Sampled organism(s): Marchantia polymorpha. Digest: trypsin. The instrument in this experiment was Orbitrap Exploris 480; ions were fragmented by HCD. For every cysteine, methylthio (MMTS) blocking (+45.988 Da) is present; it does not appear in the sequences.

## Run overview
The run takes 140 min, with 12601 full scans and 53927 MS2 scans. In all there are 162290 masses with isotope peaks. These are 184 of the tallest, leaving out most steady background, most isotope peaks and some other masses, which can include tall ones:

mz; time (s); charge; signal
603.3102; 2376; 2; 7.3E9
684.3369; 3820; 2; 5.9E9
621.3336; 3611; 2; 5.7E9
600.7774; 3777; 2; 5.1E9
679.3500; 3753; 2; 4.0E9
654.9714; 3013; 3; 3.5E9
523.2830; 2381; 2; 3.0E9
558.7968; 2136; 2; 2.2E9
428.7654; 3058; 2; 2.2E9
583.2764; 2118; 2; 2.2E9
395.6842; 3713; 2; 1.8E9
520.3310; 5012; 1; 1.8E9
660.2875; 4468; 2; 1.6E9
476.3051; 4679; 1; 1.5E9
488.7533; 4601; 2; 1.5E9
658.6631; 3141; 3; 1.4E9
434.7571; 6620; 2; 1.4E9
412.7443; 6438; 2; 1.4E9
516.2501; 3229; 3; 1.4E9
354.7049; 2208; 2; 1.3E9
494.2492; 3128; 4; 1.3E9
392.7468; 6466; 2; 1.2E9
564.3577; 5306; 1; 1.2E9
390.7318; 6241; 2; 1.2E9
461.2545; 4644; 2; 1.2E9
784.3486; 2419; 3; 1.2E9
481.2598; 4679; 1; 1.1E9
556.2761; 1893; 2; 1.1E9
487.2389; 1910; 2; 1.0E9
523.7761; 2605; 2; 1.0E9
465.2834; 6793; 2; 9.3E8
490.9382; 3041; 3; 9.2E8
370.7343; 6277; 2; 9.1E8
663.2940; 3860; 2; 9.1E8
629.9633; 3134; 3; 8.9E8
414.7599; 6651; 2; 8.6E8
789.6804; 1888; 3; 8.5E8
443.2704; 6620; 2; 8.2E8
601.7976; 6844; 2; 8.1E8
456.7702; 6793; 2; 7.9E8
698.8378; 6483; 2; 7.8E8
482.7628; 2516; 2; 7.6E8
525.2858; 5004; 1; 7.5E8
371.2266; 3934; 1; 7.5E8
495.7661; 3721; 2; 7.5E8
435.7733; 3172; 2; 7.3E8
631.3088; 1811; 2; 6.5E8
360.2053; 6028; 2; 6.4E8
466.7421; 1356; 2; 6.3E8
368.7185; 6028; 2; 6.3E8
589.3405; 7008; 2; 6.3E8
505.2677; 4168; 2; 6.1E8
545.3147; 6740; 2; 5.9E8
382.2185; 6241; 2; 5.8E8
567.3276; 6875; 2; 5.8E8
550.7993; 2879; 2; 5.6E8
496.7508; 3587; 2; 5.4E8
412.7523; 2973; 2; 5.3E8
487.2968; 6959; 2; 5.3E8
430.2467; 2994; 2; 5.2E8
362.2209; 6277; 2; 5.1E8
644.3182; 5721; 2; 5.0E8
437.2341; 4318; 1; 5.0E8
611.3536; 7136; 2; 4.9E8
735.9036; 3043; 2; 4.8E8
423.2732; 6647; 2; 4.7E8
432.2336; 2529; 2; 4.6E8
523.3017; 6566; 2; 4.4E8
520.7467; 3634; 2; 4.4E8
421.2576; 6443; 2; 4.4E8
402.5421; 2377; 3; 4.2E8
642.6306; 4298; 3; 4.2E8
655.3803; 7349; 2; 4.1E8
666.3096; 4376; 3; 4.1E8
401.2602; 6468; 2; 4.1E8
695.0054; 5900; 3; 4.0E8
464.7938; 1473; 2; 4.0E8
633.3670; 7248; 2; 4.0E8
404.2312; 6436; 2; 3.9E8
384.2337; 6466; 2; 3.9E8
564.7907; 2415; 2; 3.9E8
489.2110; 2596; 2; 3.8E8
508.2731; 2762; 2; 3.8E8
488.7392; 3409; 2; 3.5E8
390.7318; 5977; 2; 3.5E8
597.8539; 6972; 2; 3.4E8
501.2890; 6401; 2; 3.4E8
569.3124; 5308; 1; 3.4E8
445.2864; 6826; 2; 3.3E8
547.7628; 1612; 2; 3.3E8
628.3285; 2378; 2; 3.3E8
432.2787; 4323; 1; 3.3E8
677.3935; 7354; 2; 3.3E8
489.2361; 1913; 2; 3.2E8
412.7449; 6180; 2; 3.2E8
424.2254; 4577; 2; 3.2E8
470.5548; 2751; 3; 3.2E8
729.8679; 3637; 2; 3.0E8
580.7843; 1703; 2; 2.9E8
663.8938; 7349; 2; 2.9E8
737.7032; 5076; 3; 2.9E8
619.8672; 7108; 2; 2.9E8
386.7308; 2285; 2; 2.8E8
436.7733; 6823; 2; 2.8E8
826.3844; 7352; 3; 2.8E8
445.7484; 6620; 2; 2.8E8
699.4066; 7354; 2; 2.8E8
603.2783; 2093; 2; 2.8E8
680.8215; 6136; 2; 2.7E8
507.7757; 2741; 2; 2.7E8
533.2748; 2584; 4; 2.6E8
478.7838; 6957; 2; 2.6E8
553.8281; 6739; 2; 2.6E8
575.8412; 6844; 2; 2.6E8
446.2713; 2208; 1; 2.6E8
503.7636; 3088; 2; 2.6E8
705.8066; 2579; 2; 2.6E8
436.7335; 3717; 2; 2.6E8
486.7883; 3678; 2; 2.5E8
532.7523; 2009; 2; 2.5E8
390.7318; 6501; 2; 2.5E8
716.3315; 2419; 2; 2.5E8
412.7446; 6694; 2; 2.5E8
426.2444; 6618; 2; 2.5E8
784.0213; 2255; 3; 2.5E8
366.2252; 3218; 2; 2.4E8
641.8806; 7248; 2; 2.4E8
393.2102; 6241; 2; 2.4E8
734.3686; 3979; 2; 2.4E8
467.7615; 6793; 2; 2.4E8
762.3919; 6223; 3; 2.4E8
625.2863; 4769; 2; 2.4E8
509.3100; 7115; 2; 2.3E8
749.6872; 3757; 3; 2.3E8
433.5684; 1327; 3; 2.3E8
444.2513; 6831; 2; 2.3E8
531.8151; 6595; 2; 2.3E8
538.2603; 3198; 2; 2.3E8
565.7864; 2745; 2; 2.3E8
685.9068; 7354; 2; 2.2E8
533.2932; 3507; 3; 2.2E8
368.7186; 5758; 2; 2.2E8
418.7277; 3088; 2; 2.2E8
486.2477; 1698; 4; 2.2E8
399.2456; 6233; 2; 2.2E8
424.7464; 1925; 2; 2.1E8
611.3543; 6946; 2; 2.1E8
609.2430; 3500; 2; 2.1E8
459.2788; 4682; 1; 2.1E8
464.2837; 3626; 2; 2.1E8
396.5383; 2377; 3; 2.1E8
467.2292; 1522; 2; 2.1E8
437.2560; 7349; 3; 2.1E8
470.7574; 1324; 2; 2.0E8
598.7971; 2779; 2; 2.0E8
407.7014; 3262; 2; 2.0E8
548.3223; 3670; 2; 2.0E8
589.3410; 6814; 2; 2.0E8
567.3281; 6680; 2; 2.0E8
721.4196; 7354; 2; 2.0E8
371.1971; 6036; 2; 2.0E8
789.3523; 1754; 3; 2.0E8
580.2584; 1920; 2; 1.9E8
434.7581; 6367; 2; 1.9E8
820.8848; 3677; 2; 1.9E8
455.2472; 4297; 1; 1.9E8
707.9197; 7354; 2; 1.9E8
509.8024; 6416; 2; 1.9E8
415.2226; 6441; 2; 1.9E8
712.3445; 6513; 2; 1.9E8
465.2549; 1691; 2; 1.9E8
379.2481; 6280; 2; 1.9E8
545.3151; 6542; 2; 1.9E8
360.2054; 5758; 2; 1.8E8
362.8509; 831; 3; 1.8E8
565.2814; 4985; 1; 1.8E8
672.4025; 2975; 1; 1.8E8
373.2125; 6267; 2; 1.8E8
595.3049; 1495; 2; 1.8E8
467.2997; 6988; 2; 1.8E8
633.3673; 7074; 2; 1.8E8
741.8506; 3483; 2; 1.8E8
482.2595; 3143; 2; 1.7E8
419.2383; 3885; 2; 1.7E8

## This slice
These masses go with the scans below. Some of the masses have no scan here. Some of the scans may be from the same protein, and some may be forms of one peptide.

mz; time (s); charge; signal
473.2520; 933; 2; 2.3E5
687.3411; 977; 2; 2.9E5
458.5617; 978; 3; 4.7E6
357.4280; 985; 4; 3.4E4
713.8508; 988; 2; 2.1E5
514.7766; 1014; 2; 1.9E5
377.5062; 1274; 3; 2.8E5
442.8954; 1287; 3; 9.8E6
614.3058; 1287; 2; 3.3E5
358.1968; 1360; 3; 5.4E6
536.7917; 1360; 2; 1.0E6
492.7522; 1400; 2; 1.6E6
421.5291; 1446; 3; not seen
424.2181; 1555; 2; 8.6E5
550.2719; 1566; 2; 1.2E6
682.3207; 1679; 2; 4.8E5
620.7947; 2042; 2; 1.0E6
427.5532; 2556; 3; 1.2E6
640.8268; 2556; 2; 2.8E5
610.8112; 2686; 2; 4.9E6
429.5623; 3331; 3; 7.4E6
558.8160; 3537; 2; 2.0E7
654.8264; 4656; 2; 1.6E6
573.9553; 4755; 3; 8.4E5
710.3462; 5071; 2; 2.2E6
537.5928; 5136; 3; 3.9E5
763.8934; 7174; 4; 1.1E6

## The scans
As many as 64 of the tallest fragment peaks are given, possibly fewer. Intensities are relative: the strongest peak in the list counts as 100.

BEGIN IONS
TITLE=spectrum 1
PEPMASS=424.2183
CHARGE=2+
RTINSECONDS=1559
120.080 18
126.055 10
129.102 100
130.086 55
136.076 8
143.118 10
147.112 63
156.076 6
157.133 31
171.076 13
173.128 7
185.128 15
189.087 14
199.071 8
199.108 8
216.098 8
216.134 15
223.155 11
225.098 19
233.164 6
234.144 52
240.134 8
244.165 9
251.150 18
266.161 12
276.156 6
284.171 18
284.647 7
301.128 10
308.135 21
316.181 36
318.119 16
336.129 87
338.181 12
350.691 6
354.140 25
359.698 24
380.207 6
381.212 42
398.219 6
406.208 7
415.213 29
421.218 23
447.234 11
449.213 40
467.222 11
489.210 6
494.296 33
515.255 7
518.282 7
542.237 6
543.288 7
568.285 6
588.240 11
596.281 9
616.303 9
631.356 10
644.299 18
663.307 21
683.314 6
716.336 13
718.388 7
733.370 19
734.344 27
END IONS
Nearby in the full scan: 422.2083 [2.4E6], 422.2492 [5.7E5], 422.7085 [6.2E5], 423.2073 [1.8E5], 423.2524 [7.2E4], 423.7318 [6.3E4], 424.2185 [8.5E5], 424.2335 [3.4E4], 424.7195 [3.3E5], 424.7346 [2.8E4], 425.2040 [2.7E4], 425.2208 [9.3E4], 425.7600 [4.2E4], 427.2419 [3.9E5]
Candidates, best first:
* ESHLFSK, probability 99%
Source protein: Phosphoinositide phospholipase C (AXG93_1293s1010, A0A176WG03)
Interpreted peaks:
F immonium: 120.080
y1-18: 129.102
y1-17: 130.086
y1: 147.112
a2: 189.087
b2-18: 199.071
y2-18: 216.134
HL-28 internal: 223.155
SH internal: 225.098
y2: 234.144
HL internal: 251.150
y5(2+): 316.181
b3-18: 336.129
SHL internal: 338.181
y6-18(2+): 350.691
b3: 354.140
y6(2+): 359.698
y3: 381.212
HLF internal: 398.219
p-18(2+): 415.213
b4-18: 449.213
b4: 467.222
y4: 494.296
b5-18: 596.281
y5: 631.356
b6-18: 683.314
y6: 718.388

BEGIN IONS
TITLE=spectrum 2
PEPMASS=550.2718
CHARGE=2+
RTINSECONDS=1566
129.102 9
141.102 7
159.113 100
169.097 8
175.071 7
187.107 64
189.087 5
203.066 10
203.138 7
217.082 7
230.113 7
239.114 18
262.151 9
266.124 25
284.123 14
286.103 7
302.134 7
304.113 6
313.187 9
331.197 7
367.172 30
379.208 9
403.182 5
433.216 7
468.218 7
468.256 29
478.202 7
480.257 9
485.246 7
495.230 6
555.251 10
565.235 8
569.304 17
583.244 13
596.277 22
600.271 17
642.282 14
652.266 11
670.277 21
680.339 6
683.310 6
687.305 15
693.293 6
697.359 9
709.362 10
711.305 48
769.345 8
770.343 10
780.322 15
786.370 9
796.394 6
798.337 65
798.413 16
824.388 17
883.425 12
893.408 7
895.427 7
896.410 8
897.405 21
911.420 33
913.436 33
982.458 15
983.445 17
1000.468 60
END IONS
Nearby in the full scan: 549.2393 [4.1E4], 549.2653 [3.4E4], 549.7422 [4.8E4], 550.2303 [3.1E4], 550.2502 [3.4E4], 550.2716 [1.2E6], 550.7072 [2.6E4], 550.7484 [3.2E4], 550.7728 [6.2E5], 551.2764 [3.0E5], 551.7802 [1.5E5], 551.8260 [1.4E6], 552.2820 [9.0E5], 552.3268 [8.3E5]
Candidates, best first:
* VSDTQTHQIA, probability 99%
Source protein: CWF21 domain-containing protein (AXG93_517s1310, A0A176VLH2)
Interpreted peaks:
a2: 159.113
b2-18: 169.097
SD-28 internal: 175.071
b2: 187.107
DT-28 internal: 189.087
SD internal: 203.066
y2: 203.138
DT internal: 217.082
TQ internal: 230.113
TH internal: 239.114
HQ internal: 266.124
b3-18: 284.123
SDT-18 internal: 286.103
b3: 302.134
SDT internal: 304.113
y3-18: 313.187
y3: 331.197
QTH internal: 367.172
HQI internal: 379.208
b4: 403.182
TQTH internal: 468.218
y4: 468.256
THQI internal: 480.257
QTHQ internal: 495.230
y5: 569.304
y6-17: 680.339
y6: 697.359
b7: 769.345
y7: 798.413
y8-18: 895.427
y8-17: 896.410
b8: 897.405
y8: 913.436
y9-18: 982.458
y9-17: 983.445
y9: 1000.468

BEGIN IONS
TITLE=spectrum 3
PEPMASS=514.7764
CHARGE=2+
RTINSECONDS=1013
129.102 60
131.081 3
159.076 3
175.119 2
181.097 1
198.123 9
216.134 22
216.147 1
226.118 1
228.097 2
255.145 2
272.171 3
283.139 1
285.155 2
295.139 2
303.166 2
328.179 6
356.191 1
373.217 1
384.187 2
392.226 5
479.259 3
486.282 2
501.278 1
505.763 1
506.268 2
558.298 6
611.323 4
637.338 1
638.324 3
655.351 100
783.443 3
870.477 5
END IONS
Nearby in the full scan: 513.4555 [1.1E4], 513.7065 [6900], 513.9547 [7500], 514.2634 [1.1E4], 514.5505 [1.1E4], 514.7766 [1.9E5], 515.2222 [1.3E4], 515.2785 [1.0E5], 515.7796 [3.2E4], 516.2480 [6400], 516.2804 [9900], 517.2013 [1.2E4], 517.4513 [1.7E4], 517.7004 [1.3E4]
Candidates, best first:
* ASSKPGQTPR, probability 99%
Source protein: Phosphoinositide phospholipase C (AXG93_1293s1010, A0A176WG03)
Interpreted peaks:
a2: 131.081
b2: 159.076
y1: 175.119
SK-18 internal: 198.123
SK internal: 216.134
b3-18: 228.097
y2-17: 255.145
y2: 272.171
PGQ internal: 283.139
SSK-18 internal: 285.155
SSK internal: 303.166
y6(2+): 328.179
b4-18: 356.191
y3: 373.217
PGQT internal: 384.187
y7(2+): 392.226
y9(2+): 479.259
y4: 501.278
p-17(2+): 506.268
y5: 558.298
y6-18: 637.338
b7-18: 638.324
y6: 655.351
y7: 783.443
y8: 870.477

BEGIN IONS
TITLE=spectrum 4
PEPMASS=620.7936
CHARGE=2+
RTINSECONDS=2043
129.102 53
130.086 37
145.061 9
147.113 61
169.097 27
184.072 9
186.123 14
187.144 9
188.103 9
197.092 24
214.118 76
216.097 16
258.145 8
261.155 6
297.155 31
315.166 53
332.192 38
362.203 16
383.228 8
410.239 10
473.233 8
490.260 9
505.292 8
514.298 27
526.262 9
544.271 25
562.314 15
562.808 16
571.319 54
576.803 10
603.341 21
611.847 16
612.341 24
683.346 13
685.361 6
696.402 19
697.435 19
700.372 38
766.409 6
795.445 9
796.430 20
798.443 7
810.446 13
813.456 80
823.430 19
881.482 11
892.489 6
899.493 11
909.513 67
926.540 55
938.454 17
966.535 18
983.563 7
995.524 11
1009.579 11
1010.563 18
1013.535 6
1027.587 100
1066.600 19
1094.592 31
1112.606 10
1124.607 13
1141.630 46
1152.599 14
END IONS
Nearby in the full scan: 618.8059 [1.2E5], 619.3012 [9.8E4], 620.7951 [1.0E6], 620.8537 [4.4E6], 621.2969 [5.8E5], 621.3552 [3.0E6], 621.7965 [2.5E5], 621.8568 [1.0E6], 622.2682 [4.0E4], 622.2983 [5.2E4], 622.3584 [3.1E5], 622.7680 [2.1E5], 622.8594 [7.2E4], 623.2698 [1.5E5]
Candidates, best first:
* GSGTN[Deamidated]GYIQTNK, probability 90%
Source protein: CWF21 domain-containing protein (AXG93_517s1310, A0A176VLH2)
Interpreted peaks:
y1-18: 129.102
y1-17: 130.086
b2: 145.061
y1: 147.113
b3-18: 184.072
y2: 261.155
y3: 362.203
y4-17: 473.233
y4: 490.260
y5: 603.341
y6: 766.409
y7: 823.430
y8: 938.454

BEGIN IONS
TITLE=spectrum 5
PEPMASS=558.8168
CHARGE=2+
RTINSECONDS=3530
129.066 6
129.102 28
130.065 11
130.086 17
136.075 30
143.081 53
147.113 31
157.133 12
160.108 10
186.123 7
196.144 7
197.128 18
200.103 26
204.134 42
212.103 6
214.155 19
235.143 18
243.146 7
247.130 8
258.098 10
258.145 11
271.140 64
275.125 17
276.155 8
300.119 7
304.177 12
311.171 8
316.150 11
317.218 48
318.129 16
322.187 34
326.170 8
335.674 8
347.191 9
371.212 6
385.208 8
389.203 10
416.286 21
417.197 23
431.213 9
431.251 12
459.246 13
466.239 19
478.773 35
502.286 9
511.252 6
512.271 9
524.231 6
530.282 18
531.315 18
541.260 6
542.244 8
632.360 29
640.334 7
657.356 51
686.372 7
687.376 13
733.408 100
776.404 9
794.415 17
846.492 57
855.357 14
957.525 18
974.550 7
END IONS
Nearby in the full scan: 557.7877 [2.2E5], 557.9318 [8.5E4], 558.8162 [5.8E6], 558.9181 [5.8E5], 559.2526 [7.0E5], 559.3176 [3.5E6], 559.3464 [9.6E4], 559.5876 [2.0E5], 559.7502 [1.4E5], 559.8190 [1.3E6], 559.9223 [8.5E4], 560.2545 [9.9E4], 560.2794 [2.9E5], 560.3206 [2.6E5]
Candidates, best first:
* AAQITTDVLGK, probability 99%
Source protein: Phosphoinositide phospholipase C (AXG93_1293s1010, A0A176WG03)
Interpreted peaks:
y1-18: 129.102
y1-17: 130.086
b2: 143.081
y1: 147.113
y2-18: 186.123
AQ internal: 200.103
y2: 204.134
a3: 243.146
b3: 271.140
TTD-18 internal: 300.119
TDV internal: 316.150
y3: 317.218
TTD internal: 318.129
DVLG internal: 385.208
y4: 416.286
TTDV internal: 417.197
ITTD internal: 431.213
y9-18(2+): 478.773
y5: 531.315
y6: 632.360
y7: 733.408
y8: 846.492
y9-17: 957.525
y9: 974.550

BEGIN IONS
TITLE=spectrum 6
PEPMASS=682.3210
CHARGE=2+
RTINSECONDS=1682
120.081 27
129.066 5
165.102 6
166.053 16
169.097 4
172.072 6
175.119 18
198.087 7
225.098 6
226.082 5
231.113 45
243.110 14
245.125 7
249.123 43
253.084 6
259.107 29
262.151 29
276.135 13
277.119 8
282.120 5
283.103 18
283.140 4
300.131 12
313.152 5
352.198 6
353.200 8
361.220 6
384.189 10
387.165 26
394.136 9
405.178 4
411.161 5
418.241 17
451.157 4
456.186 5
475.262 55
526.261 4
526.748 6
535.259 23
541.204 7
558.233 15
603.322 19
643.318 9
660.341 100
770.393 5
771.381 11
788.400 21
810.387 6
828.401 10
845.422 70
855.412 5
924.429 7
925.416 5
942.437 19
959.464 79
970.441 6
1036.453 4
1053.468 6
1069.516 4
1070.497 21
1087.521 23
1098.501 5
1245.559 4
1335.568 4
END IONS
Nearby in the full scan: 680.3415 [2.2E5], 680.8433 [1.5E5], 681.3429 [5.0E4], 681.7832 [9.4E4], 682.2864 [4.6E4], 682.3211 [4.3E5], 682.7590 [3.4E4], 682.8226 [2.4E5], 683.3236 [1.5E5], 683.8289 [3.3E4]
Candidates, best first:
* EFQNGQGQGGVSR, probability 99%
Source protein: CWF21 domain-containing protein (AXG93_517s1310, A0A176VLH2)
Interpreted peaks:
F immonium: 120.081
NG internal: 172.072
y1: 175.119
QN internal: 243.110
y2-17: 245.125
a2: 249.123
b2-18: 259.107
y2: 262.151
FQ internal: 276.135
b2: 277.119
QNG internal: 300.131
y3: 361.220
b3-18: 387.165
b3: 405.178
y4: 418.241
y5: 475.262
y11-18(2+): 535.259
b5-18: 558.233
y6: 603.322
y7-17: 643.318
y7: 660.341
y8-18: 770.393
y8-17: 771.381
y8: 788.400
y9-17: 828.401
y9: 845.422
y10-17: 942.437
y10: 959.464
y11-18: 1069.516
y11-17: 1070.497
y11: 1087.521

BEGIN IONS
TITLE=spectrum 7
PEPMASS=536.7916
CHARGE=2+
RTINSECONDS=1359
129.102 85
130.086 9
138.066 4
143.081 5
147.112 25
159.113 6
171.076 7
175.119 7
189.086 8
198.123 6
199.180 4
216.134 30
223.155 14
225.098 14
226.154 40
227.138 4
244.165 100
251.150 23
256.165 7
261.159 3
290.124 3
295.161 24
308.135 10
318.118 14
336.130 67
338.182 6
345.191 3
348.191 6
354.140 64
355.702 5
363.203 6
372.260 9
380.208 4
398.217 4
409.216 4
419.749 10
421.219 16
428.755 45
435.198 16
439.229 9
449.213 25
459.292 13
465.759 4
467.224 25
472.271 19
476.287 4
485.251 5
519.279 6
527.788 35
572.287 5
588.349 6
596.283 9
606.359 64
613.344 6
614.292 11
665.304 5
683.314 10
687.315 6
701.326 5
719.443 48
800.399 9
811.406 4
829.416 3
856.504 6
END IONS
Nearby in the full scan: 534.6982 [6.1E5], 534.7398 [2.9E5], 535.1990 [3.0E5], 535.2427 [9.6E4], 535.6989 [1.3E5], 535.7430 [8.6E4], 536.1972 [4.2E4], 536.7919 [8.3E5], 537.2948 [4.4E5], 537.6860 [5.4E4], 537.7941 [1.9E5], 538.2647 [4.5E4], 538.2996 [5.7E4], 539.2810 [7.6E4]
Compared with scan 1, this peptide measures about 225.15 Da heavier. The peaks in common include scan 1's b3, b4 and y1. Shifted by that mass, divided by the ion's charge: that scan's y2 to 459.292 (y4 here), y3 to 606.359 (y5 here), y4 to 719.443 (y6 here), y5 to 856.504 (y7 here), y5(2+) to 428.755 (y7(2+) here).
Candidates, best first:
* ESHLFSKPK, probability 99%
Source protein: Phosphoinositide phospholipase C (AXG93_1293s1010, A0A176WG03)
Interpreted peaks:
y1-18: 129.102
y1-17: 130.086
y1: 147.112
a2: 189.086
SK-18 internal: 198.123
SK internal: 216.134
HL-28 internal: 223.155
SH internal: 225.098
y2-18: 226.154
y2-17: 227.138
y2: 244.165
HL internal: 251.150
LF internal: 261.159
b3-18: 336.130
SHL internal: 338.182
FSK-18 internal: 345.191
LFS internal: 348.191
b3: 354.140
FSK internal: 363.203
y3: 372.260
HLF internal: 398.217
y7-18(2+): 419.749
y7(2+): 428.755
a4: 439.229
b4-18: 449.213
y4: 459.292
b4: 467.224
y8(2+): 472.271
LFSK internal: 476.287
SHLF internal: 485.251
p-18(2+): 527.788
y5-18: 588.349
b5-18: 596.283
y5: 606.359
b5: 614.292
b6-18: 683.314
b6: 701.326
y6: 719.443
b7-18: 811.406
b7: 829.416
y7: 856.504

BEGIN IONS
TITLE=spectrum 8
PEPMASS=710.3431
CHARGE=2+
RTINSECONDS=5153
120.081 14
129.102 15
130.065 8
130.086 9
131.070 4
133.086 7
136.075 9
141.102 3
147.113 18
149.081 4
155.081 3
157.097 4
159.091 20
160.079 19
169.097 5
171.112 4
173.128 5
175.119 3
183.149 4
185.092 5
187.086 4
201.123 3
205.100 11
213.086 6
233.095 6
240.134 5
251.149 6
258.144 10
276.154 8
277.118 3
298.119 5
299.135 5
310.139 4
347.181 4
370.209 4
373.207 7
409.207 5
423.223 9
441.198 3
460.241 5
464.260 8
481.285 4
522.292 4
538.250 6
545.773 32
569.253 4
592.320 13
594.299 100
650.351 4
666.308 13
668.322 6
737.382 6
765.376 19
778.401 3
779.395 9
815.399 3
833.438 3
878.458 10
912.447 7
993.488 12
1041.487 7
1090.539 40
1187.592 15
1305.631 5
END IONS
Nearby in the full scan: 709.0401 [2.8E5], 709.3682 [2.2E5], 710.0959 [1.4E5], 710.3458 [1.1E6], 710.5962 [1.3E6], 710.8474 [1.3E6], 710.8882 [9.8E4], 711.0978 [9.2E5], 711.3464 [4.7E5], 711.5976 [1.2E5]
Candidates, best first:
* MTPPDVEQVFEK, probability 99%
Source protein: Phosphoinositide phospholipase C (AXG93_1293s1010, A0A176WG03)
Interpreted peaks:
F immonium: 120.081
y1-18: 129.102
y1-17: 130.086
y1: 147.113
PD-28 internal: 185.092
a2: 205.100
PD internal: 213.086
b2: 233.095
y2-18: 258.144
y2: 276.154
FE internal: 277.118
PPD internal: 310.139
PPDV internal: 409.207
y3: 423.223
PDVE internal: 441.198
y4: 522.292
PPDVE internal: 538.250
y9(2+): 545.773
PDVEQ internal: 569.253
y10(2+): 594.299
y5: 650.351
PPDVEQ internal: 666.308
PDVEQV internal: 668.322
y6: 779.395
y7: 878.458
y8: 993.488
y9: 1090.539
y10: 1187.592

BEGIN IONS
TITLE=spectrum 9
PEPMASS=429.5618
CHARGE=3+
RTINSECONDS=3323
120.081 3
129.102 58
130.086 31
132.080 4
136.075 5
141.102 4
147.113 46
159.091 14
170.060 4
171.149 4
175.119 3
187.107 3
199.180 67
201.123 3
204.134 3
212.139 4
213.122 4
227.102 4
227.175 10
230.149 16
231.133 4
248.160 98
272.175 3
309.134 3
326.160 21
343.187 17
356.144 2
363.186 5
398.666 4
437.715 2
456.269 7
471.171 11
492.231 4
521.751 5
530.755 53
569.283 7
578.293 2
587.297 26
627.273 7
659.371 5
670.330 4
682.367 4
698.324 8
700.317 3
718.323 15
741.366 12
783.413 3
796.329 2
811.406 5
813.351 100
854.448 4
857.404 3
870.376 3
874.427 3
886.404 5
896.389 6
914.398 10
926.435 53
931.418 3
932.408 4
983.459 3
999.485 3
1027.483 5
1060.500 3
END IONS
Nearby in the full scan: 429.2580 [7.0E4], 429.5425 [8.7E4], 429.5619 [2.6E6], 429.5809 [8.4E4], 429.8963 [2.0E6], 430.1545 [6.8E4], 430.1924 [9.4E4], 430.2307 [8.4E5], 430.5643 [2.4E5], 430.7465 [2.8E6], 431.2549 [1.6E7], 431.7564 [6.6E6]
Candidates, best first:
* LLWRPEEDTK, probability 99%
Source protein: Phosphoinositide phospholipase C (AXG93_1293s1010, A0A176WG03)
Interpreted peaks:
y1-18: 129.102
y1-17: 130.086
y1: 147.113
W immonium: 159.091
a2: 199.180
PE internal: 227.102
b2: 227.175
y2-18: 230.149
y2-17: 231.133
y2: 248.160
WR internal: 343.187
PEE internal: 356.144
y3: 363.186
y7(2+): 437.715
LWR internal: 456.269
PEED internal: 471.171
y4: 492.231
y8-18(2+): 521.751
y8(2+): 530.755
WRPE internal: 569.283
y9-18(2+): 578.293
y9(2+): 587.297
y6-18: 700.317
y6: 718.323
y7-17: 857.404
y7: 874.427
y8: 1060.500

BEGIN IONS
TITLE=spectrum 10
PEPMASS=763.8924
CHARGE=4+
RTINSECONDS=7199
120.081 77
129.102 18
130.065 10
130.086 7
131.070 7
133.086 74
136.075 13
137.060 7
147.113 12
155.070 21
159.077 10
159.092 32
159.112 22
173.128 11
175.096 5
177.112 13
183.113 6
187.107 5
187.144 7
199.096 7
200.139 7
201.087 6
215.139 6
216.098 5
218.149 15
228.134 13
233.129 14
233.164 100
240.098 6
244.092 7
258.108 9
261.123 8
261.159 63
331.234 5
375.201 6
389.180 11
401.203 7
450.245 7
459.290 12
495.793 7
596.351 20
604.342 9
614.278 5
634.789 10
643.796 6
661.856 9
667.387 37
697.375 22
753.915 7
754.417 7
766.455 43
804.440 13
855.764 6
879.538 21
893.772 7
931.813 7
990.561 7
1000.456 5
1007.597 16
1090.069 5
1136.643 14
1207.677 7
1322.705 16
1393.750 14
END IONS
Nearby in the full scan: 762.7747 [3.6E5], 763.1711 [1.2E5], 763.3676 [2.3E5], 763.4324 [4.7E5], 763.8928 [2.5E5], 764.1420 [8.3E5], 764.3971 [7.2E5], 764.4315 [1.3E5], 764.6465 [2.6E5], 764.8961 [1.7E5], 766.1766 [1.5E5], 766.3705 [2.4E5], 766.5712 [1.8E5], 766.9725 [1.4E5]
Candidates, best first:
* LFLNEEQKEENATLADAEQIVAHQLAK, probability 99%
Source protein: Phosphoinositide phospholipase C (AXG93_1293s1010, A0A176WG03)
Interpreted peaks:
F immonium: 120.081
y1-18: 129.102
y1-17: 130.086
y1: 147.113
TL-28 internal: 187.144
y2-18: 200.139
AE internal: 201.087
TL internal: 215.139
NE-28 internal: 216.098
y2: 218.149
LN internal: 228.134
a2: 233.164
EQ-18 internal: 240.098
NE internal: 244.092
EQ internal: 258.108
b2: 261.159
y3: 331.234
FLN internal: 375.201
TLAD internal: 401.203
AHQL internal: 450.245
y4: 459.290
y9-17(2+): 495.793
y5: 596.351
y11(2+): 604.342
y12(2+): 661.856
y6: 667.387
y13(2+): 697.375
y14(2+): 753.915
y14(2+) 13C: 754.417
y7: 766.455
y15(2+): 804.440
y23(3+): 855.764
y8: 879.538
y24(3+): 893.772
y9: 1007.597
y20(2+): 1090.069
y10: 1136.643
y11: 1207.677
y12: 1322.705
y13: 1393.750

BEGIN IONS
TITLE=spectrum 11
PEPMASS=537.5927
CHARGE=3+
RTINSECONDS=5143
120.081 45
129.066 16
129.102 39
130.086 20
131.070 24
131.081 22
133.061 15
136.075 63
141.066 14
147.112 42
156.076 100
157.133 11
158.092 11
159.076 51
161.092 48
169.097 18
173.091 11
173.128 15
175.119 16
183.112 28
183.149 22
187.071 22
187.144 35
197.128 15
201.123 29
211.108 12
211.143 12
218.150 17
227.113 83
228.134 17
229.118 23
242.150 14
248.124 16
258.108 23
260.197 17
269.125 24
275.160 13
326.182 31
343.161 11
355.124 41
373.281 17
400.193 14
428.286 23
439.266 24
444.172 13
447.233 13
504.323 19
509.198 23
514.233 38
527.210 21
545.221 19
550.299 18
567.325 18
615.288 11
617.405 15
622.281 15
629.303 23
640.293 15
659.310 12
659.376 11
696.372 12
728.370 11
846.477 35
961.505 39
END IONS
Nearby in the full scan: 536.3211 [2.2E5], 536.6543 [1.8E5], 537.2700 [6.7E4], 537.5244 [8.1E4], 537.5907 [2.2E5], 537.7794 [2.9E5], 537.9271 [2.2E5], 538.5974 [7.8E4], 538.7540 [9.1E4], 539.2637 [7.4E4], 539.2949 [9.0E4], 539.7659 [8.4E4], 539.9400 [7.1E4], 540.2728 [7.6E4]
Candidates, best first:
* EENATLADAEQIVAH, probability 99%
Source protein: Phosphoinositide phospholipase C (AXG93_1293s1010, A0A176WG03)
Interpreted peaks:
y1: 156.076
y2: 227.113
ADA internal: 258.108
y3: 326.182
b3-18: 355.124
y4: 439.266
b4: 444.172
b5-18: 527.210
b5: 545.221
y5-17: 550.299
y5: 567.325
b6-18: 640.293
y6: 696.372

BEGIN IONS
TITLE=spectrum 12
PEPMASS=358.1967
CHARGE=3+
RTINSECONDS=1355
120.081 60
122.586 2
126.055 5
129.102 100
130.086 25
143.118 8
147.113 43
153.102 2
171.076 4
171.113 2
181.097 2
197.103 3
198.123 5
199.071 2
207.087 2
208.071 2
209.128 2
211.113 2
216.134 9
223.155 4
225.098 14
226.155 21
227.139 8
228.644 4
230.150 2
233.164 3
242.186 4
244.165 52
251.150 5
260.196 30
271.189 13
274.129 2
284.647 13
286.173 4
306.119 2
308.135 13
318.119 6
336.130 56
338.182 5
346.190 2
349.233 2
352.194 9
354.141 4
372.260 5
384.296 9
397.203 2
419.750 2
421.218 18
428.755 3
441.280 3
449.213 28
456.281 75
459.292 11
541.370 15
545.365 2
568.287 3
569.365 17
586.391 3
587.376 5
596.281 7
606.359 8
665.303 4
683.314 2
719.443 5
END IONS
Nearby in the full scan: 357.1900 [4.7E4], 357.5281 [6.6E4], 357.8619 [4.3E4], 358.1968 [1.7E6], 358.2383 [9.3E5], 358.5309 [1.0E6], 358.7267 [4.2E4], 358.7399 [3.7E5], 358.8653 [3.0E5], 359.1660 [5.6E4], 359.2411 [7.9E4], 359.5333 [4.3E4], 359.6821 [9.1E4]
The same neutral mass as scan 7, in a different charge state and at about the same time. Shared peaks include that scan's b3, y1, y2, y3, y4, y5, y6 and y7(2+).
Candidates, best first:
* ESHLFSKPK, probability 99%
Source protein: Phosphoinositide phospholipase C (AXG93_1293s1010, A0A176WG03)
Interpreted peaks:
F immonium: 120.081
y2(2+): 122.586
y1-18: 129.102
y1-17: 130.086
y1: 147.113
SH-28 internal: 197.103
SK-18 internal: 198.123
b2-18: 199.071
SH-18 internal: 207.087
SK internal: 216.134
HL-28 internal: 223.155
SH internal: 225.098
y2-18: 226.155
y2-17: 227.139
y4(2+): 230.150
y2: 244.165
HL internal: 251.150
y7(3+): 286.173
b3-18: 336.130
SHL internal: 338.182
p-18(3+): 352.194
b3: 354.141
y3: 372.260
y7-18(2+): 419.750
y7(2+): 428.755
y4-18: 441.280
b4-18: 449.213
y4: 459.292
b5-18: 596.281
y5: 606.359
b6-18: 683.314
y6: 719.443

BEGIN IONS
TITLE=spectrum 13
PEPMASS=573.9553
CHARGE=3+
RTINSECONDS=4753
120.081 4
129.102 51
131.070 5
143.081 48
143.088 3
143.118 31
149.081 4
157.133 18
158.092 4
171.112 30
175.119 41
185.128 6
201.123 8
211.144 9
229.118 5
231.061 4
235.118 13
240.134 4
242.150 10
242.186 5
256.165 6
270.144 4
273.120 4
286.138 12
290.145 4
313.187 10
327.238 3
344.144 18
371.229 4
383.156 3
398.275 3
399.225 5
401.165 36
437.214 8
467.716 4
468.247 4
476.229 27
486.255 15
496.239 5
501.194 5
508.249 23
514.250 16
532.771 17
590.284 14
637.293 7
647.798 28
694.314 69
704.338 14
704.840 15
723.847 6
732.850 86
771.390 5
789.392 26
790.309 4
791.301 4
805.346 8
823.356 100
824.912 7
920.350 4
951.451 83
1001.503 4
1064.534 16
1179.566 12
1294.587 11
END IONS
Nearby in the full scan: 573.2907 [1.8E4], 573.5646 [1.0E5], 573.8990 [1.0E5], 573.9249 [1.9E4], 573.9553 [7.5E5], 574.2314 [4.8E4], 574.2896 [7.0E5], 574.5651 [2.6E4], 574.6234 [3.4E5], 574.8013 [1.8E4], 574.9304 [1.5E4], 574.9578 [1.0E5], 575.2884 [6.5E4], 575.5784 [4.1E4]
Candidates, best first:
* AALGLDDIKEGEAFDR, probability 99%
Source protein: CWF21 domain-containing protein (AXG93_517s1310, A0A176VLH2)
Interpreted peaks:
F immonium: 120.081
b2: 143.081
LG-28 internal: 143.118
AL-28 internal: 157.133
y1-17: 158.092
LG internal: 171.112
y1: 175.119
AL internal: 185.128
LD-28 internal: 201.123
LD internal: 229.118
DD internal: 231.061
ALG internal: 242.150
IK internal: 242.186
b3: 256.165
y2-17: 273.120
GLD internal: 286.138
y2: 290.145
b4: 313.187
LDD internal: 344.144
IKE internal: 371.229
LGLD internal: 399.225
GLDD internal: 401.165
y3: 437.214
y8-17(2+): 467.716
y8(2+): 476.229
DIKE internal: 486.255
y4: 508.249
y9(2+): 532.771
y10(2+): 590.284
y5: 637.293
y11(2+): 647.798
y6: 694.314
y12(2+): 704.338
y12(2+) 13C: 704.840
y13-18(2+): 723.847
y13(2+): 732.850
y14(2+): 789.392
y7-18: 805.346
y7: 823.356
y15(2+): 824.912
y8: 951.451
y9: 1064.534
y10: 1179.566
y11: 1294.587

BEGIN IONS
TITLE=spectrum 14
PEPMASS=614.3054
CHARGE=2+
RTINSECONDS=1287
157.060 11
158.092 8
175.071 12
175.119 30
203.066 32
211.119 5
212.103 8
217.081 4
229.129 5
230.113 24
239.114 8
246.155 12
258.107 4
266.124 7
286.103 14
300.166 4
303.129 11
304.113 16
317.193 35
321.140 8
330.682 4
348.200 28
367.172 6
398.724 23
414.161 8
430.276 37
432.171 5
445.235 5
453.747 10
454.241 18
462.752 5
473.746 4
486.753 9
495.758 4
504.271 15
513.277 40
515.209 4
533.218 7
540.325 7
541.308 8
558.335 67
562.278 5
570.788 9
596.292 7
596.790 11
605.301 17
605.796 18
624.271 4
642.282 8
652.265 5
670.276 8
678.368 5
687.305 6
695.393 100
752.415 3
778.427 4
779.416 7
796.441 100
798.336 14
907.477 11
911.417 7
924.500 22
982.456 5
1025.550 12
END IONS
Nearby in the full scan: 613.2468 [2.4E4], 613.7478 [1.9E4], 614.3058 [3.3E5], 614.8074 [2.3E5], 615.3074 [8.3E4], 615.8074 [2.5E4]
Candidates, best first:
* SDTQTHQIAAR, probability 99%
Source protein: CWF21 domain-containing protein (AXG93_517s1310, A0A176VLH2)
Interpreted peaks:
y1-17: 158.092
a2: 175.071
y1: 175.119
b2: 203.066
TH-28 internal: 211.119
TQ-18 internal: 212.103
DT internal: 217.081
y2-17: 229.129
TQ internal: 230.113
TH internal: 239.114
y2: 246.155
HQ internal: 266.124
b3-18: 286.103
y3-17: 300.166
b3: 304.113
y3: 317.193
y6(2+): 348.200
QTH internal: 367.172
y7(2+): 398.724
b4-18: 414.161
y4: 430.276
b4: 432.171
y8-18(2+): 453.747
y8-17(2+): 454.241
y8(2+): 462.752
y9-18(2+): 504.271
y9(2+): 513.277
b5-18: 515.209
b5: 533.218
y5-17: 541.308
y5: 558.335
y10-17(2+): 562.278
y10(2+): 570.788
p-18(2+): 605.301
p-17(2+): 605.796
a6: 642.282
b6-18: 652.265
b6: 670.276
y6-17: 678.368
y6: 695.393
y7-18: 778.427
y7-17: 779.416
y7: 796.441
b7: 798.336
y8-17: 907.477
b8: 911.417
y8: 924.500
b9: 982.456
y9: 1025.550

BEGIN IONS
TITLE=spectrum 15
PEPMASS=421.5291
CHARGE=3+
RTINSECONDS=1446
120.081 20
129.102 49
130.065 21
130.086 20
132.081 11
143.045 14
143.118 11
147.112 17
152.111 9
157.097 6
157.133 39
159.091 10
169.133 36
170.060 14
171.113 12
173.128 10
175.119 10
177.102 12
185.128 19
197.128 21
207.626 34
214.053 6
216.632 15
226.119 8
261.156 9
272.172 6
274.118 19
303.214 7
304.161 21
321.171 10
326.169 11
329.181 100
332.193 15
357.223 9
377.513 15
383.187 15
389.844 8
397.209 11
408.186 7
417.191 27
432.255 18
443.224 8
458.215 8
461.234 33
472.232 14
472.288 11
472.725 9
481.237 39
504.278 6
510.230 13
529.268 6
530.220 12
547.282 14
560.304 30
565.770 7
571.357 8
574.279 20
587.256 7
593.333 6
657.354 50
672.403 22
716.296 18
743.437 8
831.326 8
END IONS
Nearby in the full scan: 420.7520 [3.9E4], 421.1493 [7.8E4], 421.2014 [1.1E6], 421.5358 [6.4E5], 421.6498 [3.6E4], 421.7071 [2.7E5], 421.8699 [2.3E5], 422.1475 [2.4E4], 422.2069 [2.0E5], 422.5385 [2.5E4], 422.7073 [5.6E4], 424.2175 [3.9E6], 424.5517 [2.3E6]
Candidates, best first:
* DWREEDERK, probability 99%
Source protein: CWF21 domain-containing protein (AXG93_517s1310, A0A176VLH2)
Interpreted peaks:
y1-18: 129.102
y1-17: 130.086
y1: 147.112
y2(2+): 152.111
W immonium: 159.091
y3-18(2+): 207.626
y3(2+): 216.632
a2: 274.118
y2: 303.214
y8(3+): 383.187
y3: 432.255
b3: 458.215
y7-18(2+): 472.232
y7-17(2+): 472.725
y7(2+): 481.237
y4-18: 529.268
REED internal: 530.220
y4: 547.282
y8-17(2+): 565.770
y8(2+): 574.279
b4: 587.256
b5: 716.296
b6: 831.326

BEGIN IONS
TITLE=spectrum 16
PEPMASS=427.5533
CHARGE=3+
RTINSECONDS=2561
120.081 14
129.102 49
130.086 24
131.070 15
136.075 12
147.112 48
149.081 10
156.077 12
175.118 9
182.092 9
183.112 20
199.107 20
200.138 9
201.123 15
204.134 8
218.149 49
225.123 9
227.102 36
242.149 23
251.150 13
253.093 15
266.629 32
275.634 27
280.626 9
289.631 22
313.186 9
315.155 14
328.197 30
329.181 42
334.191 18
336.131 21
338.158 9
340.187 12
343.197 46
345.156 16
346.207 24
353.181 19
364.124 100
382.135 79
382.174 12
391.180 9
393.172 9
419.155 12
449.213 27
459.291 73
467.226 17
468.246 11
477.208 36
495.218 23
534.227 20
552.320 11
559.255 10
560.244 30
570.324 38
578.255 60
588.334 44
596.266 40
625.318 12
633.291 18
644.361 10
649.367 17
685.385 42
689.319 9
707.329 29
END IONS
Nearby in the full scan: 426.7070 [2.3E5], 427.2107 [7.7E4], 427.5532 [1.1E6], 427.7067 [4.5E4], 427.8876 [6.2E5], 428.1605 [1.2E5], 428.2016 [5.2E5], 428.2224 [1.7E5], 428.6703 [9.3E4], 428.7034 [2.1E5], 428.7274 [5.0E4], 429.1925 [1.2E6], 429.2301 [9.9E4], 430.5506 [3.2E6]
Candidates, best first:
* EDHLTPELQAK, probability 99%
Source protein: Phosphoinositide phospholipase C (AXG93_1293s1010, A0A176WG03)
Interpreted peaks:
y1-18: 129.102
y1-17: 130.086
y1: 147.112
TP internal: 199.107
y2-18: 200.138
y2-17: 201.123
y2: 218.149
PE internal: 227.102
LQ internal: 242.149
HL internal: 251.150
DH internal: 253.093
b5-18(2+): 289.631
LQA internal: 313.186
y3-18: 328.197
y3-17: 329.181
y6-18(2+): 334.191
b6-18(2+): 338.158
PEL internal: 340.187
y6(2+): 343.197
y3: 346.207
b3-18: 364.124
b3: 382.135
y4: 459.291
a4: 467.226
PELQ internal: 468.246
b4-18: 477.208
b4: 495.218
b10-17(2+): 559.255
y5-18: 570.324
b5-18: 578.255
y5: 588.334
b5: 596.266
y6: 685.385

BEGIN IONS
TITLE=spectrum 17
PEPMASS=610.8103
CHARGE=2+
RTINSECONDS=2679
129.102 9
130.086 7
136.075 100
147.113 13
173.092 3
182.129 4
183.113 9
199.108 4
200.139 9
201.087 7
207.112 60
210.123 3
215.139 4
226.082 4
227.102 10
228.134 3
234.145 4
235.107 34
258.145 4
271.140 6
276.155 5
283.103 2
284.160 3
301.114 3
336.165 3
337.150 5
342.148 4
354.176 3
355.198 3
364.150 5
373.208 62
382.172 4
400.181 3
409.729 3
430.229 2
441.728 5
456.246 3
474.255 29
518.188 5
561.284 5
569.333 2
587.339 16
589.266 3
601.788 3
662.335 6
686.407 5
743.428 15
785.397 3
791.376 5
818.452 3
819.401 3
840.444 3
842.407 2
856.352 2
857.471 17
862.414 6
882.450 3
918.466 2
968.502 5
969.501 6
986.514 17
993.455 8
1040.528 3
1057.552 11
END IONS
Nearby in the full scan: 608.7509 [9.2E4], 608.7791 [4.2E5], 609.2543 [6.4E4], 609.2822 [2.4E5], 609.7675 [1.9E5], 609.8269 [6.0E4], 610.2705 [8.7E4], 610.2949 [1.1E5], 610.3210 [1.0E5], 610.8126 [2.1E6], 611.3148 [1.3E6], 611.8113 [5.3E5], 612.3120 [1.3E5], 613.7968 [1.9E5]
Candidates, best first:
* YAENGVITPEK, probability 99%
Source protein: Phosphoinositide phospholipase C (AXG93_1293s1010, A0A176WG03)
Interpreted peaks:
y1-18: 129.102
y1-17: 130.086
Y immonium: 136.075
y1: 147.113
AE-28 internal: 173.092
TP internal: 199.108
AE internal: 201.087
a2: 207.112
IT internal: 215.139
PE internal: 227.102
b2: 235.107
y2-18: 258.145
NGV internal: 271.140
y2: 276.155
ENG-18 internal: 283.103
ENG internal: 301.114
y3-18: 355.198
b3: 364.150
y3: 373.208
ENGV internal: 400.181
y4-18: 456.246
y4: 474.255
b5-17: 518.188
y5-18: 569.333
y5: 587.339
y6: 686.407
y7: 743.428
y8-17: 840.444
y8: 857.471
y9-18: 968.502
y9-18 13C: 969.501
y9: 986.514
y10-17: 1040.528
y10: 1057.552

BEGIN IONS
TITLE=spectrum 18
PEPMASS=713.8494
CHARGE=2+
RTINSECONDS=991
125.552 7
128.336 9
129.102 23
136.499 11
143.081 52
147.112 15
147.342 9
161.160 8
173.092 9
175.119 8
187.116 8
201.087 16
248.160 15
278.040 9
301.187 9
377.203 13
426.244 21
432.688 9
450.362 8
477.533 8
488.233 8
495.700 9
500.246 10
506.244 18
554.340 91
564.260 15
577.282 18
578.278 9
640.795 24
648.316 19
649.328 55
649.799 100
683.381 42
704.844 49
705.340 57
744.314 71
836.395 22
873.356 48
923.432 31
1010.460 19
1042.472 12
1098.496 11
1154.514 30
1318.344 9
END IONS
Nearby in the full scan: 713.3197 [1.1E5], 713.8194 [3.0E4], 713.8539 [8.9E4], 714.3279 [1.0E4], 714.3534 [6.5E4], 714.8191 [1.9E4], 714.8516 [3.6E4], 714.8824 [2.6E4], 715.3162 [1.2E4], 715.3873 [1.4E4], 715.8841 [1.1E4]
Candidates, best first:
* EVRDEDEPRPGK, probability 99%
Source protein: CWF21 domain-containing protein (AXG93_517s1310, A0A176VLH2)
Interpreted peaks:
y1-18: 129.102
y1: 147.112
y3: 301.187
b4: 500.246
y5: 554.340
b11(2+): 640.795
y11(2+): 649.328
y6: 683.381
p-18(2+): 704.844
p-17(2+): 705.340
b6: 744.314
b7: 873.356
y9: 1042.472
Likely also present: AAEGSSSSTAAEETK, charge 2, m/z 713.32; its peaks: b2 143.081, y2 248.160, y3 377.203, y4 506.244, y5 577.282, y6 648.316, y8 836.395, y9 923.432, y10 1010.460, y12 1154.514

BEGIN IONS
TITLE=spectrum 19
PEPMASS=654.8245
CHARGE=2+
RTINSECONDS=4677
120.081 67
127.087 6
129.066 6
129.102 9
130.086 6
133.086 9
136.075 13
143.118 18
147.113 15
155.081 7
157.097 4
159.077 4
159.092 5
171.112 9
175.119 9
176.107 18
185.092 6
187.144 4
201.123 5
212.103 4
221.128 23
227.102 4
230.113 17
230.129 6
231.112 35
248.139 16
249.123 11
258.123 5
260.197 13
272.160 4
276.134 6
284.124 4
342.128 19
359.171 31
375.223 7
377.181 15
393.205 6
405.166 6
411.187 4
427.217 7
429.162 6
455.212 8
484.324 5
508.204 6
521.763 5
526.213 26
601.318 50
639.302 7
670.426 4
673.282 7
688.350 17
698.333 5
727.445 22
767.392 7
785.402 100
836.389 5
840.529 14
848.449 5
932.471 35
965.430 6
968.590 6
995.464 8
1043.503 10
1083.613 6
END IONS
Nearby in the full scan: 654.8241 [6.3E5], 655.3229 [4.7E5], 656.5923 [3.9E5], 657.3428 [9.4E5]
Candidates, best first:
* FTQFPSPEDIK, probability 99%
Source protein: Phosphoinositide phospholipase C (AXG93_1293s1010, A0A176WG03)
Interpreted peaks:
F immonium: 120.081
y1-18: 129.102
y1-17: 130.086
y1: 147.113
PS-28 internal: 157.097
PS internal: 185.092
TQ-18 internal: 212.103
a2: 221.128
PE internal: 227.102
TQ internal: 230.113
b2-18: 231.112
QF-28 internal: 248.139
b2: 249.123
y2: 260.197
QF internal: 276.134
PED internal: 342.128
b3-18: 359.171
y3: 375.223
b3: 377.181
y7(2+): 393.205
PSPE internal: 411.187
SPED internal: 429.162
PEDI internal: 455.212
y9-18(2+): 521.763
PSPED internal: 526.213
y5: 601.318
PSPEDI internal: 639.302
y6: 688.350
y7-18: 767.392
y7: 785.402
y8: 932.471
y9-17: 1043.503

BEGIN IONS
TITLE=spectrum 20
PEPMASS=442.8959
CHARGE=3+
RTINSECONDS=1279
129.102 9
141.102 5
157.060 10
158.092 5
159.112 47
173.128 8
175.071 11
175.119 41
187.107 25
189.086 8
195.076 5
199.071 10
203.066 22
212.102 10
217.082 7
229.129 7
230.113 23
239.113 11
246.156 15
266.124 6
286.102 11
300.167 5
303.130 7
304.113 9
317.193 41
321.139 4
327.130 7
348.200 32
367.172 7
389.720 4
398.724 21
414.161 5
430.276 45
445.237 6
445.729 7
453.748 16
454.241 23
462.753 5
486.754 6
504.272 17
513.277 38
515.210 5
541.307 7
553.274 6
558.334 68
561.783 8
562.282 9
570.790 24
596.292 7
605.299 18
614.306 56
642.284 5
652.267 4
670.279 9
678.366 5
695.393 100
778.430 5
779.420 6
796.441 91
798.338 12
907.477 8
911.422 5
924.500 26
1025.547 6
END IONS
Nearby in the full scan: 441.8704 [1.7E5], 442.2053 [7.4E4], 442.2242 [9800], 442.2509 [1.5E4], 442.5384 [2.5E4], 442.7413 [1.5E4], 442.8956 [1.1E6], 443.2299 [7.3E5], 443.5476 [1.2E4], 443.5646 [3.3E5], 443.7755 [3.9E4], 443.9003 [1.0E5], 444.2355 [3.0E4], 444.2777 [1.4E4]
Relative to scan 14, the neutral mass is about 99.07 Da heavier. The two peak together, so the shorter may have broken off the longer in the ion source. Shared peaks include that scan's y6(2+), y7, y7(2+), y8, y8(2+), y9, y9(2+) and y10(2+).
Candidates, best first:
* VSDTQTHQIAAR, probability 99%
Source protein: CWF21 domain-containing protein (AXG93_517s1310, A0A176VLH2)
Interpreted peaks:
y1-17: 158.092
a2: 159.112
SD-28 internal: 175.071
y1: 175.119
b2: 187.107
DT-28 internal: 189.086
DT-18 internal: 199.071
SD internal: 203.066
TQ-18 internal: 212.102
DT internal: 217.082
y2-17: 229.129
TQ internal: 230.113
TH internal: 239.113
y2: 246.156
HQ internal: 266.124
SDT-18 internal: 286.102
y3-17: 300.167
SDT internal: 304.113
y3: 317.193
y6(2+): 348.200
QTH internal: 367.172
y7-18(2+): 389.720
y7(2+): 398.724
y4: 430.276
y8-18(2+): 453.748
y8-17(2+): 454.241
y8(2+): 462.753
y9-18(2+): 504.272
y9(2+): 513.277
y5-17: 541.307
y5: 558.334
y10-18(2+): 561.783
y10-17(2+): 562.282
y10(2+): 570.790
y11-18(2+): 605.299
y11(2+): 614.306
y6-17: 678.366
y6: 695.393
y7-18: 778.430
y7-17: 779.420
y7: 796.441
y8-17: 907.477
y8: 924.500
y9: 1025.547

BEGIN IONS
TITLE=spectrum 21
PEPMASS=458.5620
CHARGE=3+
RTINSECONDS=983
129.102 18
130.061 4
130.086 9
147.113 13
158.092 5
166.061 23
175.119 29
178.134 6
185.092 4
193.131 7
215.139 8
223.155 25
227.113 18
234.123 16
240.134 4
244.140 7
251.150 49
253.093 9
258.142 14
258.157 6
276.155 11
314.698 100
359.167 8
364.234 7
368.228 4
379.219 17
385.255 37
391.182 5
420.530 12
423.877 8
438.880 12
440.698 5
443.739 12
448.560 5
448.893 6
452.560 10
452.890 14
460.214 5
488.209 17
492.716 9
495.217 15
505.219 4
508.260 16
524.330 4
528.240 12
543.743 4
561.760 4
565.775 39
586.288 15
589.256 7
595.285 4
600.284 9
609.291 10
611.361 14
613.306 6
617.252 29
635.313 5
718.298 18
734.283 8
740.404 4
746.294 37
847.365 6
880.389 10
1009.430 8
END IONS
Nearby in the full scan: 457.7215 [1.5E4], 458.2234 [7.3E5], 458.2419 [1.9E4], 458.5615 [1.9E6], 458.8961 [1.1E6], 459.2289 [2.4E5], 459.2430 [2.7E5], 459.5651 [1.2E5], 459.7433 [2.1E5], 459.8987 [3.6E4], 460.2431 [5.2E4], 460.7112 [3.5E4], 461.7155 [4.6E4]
Candidates, best first:
* SRDEEESRPLR, probability 99%
Source protein: CWF21 domain-containing protein (AXG93_517s1310, A0A176VLH2)
Interpreted peaks:
y1-17: 158.092
y1: 175.119
y3(2+): 193.131
b2-17: 227.113
b2: 244.140
y5(2+): 314.698
b3: 359.167
y3-17: 368.228
y6(2+): 379.219
y3: 385.255
y7(2+): 443.739
p-18(3+): 452.560
p-17(3+): 452.890
a4: 460.214
b4: 488.209
b8(2+): 495.217
y8(2+): 508.260
y4-17: 524.330
b9(2+): 543.743
y9(2+): 565.775
a5: 589.256
b10(2+): 600.284
y5-17: 611.361
b5: 617.252
y10-17(2+): 635.313
a6: 718.298
y6-17: 740.404
b6: 746.294
Likely also present: LHIEGASHHDEK, charge 3, m/z 458.22; its peaks: y1 147.113, b2 251.150, y2 276.155, b3 364.234, y3 391.182, y4 528.240, y8 880.389, y9 1009.430

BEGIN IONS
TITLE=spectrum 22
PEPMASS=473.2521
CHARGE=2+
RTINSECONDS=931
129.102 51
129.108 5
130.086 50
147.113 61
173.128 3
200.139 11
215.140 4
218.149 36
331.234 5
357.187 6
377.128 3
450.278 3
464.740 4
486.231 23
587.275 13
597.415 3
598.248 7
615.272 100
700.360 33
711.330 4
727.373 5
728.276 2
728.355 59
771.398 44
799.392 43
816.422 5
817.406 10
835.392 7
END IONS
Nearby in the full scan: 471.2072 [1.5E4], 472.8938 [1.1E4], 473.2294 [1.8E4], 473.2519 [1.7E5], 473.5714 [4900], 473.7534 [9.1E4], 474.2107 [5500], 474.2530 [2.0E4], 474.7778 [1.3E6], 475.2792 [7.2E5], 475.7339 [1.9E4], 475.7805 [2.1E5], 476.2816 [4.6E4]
Candidates, best first:
* REAEELAK, probability 98%
Source protein: CWF21 domain-containing protein (AXG93_517s1310, A0A176VLH2)
Interpreted peaks:
y1-18: 129.102
y1-17: 130.086
y1: 147.113
y2-18: 200.139
y2: 218.149
y3: 331.234
b3: 357.187
p-17(2+): 464.740
b4: 486.231
a5: 587.275
b5-17: 598.248
b5: 615.272
a6: 700.360
b6-17: 711.330
b6: 728.355
a7: 771.398
b7: 799.392

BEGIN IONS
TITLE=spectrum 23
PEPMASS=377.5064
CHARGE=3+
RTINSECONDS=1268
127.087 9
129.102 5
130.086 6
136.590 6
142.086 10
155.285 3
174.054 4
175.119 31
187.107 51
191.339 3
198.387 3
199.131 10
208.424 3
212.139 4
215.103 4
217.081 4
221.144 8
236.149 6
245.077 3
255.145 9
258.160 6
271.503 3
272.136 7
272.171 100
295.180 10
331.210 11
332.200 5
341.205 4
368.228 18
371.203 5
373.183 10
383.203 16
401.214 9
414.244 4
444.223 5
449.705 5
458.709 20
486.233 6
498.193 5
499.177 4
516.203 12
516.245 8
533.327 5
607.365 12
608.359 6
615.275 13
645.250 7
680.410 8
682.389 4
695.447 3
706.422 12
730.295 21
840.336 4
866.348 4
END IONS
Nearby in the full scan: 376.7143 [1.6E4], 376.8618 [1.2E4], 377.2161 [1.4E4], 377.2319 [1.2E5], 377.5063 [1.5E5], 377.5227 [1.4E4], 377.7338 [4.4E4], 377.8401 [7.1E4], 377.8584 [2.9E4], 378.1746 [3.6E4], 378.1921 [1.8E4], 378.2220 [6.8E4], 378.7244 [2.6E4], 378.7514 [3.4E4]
Candidates, best first:
* DVRDEDEPR, probability 99%
Source protein: CWF21 domain-containing protein (AXG93_517s1310, A0A176VLH2)
Interpreted peaks:
y2(2+): 136.590
y1: 175.119
a2: 187.107
b2: 215.103
DE-28 internal: 217.081
DE internal: 245.077
y2-17: 255.145
RD internal: 272.136
y2: 272.171
b3: 371.203
y3-18: 383.203
y3: 401.214
y7-18(2+): 449.705
y7(2+): 458.709
b4: 486.233
RDED internal: 516.203
y4: 516.245
b5: 615.275
b6: 730.295

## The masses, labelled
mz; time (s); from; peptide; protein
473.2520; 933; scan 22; REAEELAK; CWF21 domain-containing protein (A0A176VLH2)
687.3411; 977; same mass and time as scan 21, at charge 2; SRDEEESRPLR; CWF21 domain-containing protein (A0A176VLH2)
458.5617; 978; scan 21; SRDEEESRPLR; CWF21 domain-containing protein (A0A176VLH2)
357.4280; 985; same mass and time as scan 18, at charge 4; EVRDEDEPRPGK; CWF21 domain-containing protein (A0A176VLH2)
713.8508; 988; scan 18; EVRDEDEPRPGK; CWF21 domain-containing protein (A0A176VLH2)
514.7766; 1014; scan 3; ASSKPGQTPR; Phosphoinositide phospholipase C (A0A176WG03)
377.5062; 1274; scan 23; DVRDEDEPR; CWF21 domain-containing protein (A0A176VLH2)
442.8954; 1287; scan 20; VSDTQTHQIAAR; CWF21 domain-containing protein (A0A176VLH2)
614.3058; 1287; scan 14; SDTQTHQIAAR; CWF21 domain-containing protein (A0A176VLH2)
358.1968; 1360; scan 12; ESHLFSKPK; Phosphoinositide phospholipase C (A0A176WG03)
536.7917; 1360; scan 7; ESHLFSKPK; Phosphoinositide phospholipase C (A0A176WG03)
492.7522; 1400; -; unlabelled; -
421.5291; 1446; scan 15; DWREEDERK; CWF21 domain-containing protein (A0A176VLH2)
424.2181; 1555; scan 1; ESHLFSK; Phosphoinositide phospholipase C (A0A176WG03)
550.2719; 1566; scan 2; VSDTQTHQIA; CWF21 domain-containing protein (A0A176VLH2)
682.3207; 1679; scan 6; EFQNGQGQGGVSR; CWF21 domain-containing protein (A0A176VLH2)
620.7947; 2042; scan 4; GSGTN[Deamidated]GYIQTNK; CWF21 domain-containing protein (A0A176VLH2)
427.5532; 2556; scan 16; EDHLTPELQAK; Phosphoinositide phospholipase C (A0A176WG03)
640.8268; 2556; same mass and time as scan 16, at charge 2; EDHLTPELQAK; Phosphoinositide phospholipase C (A0A176WG03)
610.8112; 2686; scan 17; YAENGVITPEK; Phosphoinositide phospholipase C (A0A176WG03)
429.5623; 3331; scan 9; LLWRPEEDTK; Phosphoinositide phospholipase C (A0A176WG03)
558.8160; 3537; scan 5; AAQITTDVLGK; Phosphoinositide phospholipase C (A0A176WG03)
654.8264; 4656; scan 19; FTQFPSPEDIK; Phosphoinositide phospholipase C (A0A176WG03)
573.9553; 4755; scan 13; AALGLDDIKEGEAFDR; CWF21 domain-containing protein (A0A176VLH2)
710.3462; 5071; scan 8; MTPPDVEQVFEK; Phosphoinositide phospholipase C (A0A176WG03)
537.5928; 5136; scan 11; EENATLADAEQIVAH; Phosphoinositide phospholipase C (A0A176WG03)
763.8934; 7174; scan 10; LFLNEEQKEENATLADAEQIVAHQLAK; Phosphoinositide phospholipase C (A0A176WG03)

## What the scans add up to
- Scans 1, 3, 5, 7, 8, 9, 10, 11, 12, 16, 17 and 19: 11 peptides of Phosphoinositide phospholipase C (AXG93_1293s1010, A0A176WG03). These scans cover residues 29-51, 54-89, 211-242, 246-256 and 290-299 of its 661 residues.
- Scans 2, 4, 6, 13, 14, 15, 18, 20, 21, 22 and 23: 11 peptides of CWF21 domain-containing protein (AXG93_517s1310, A0A176VLH2). These scans cover residues 12-23, 37-49, 112-123, 133-148, 206-213, 268-276, 319-327, 354-364 and 369-380 of its 398 residues.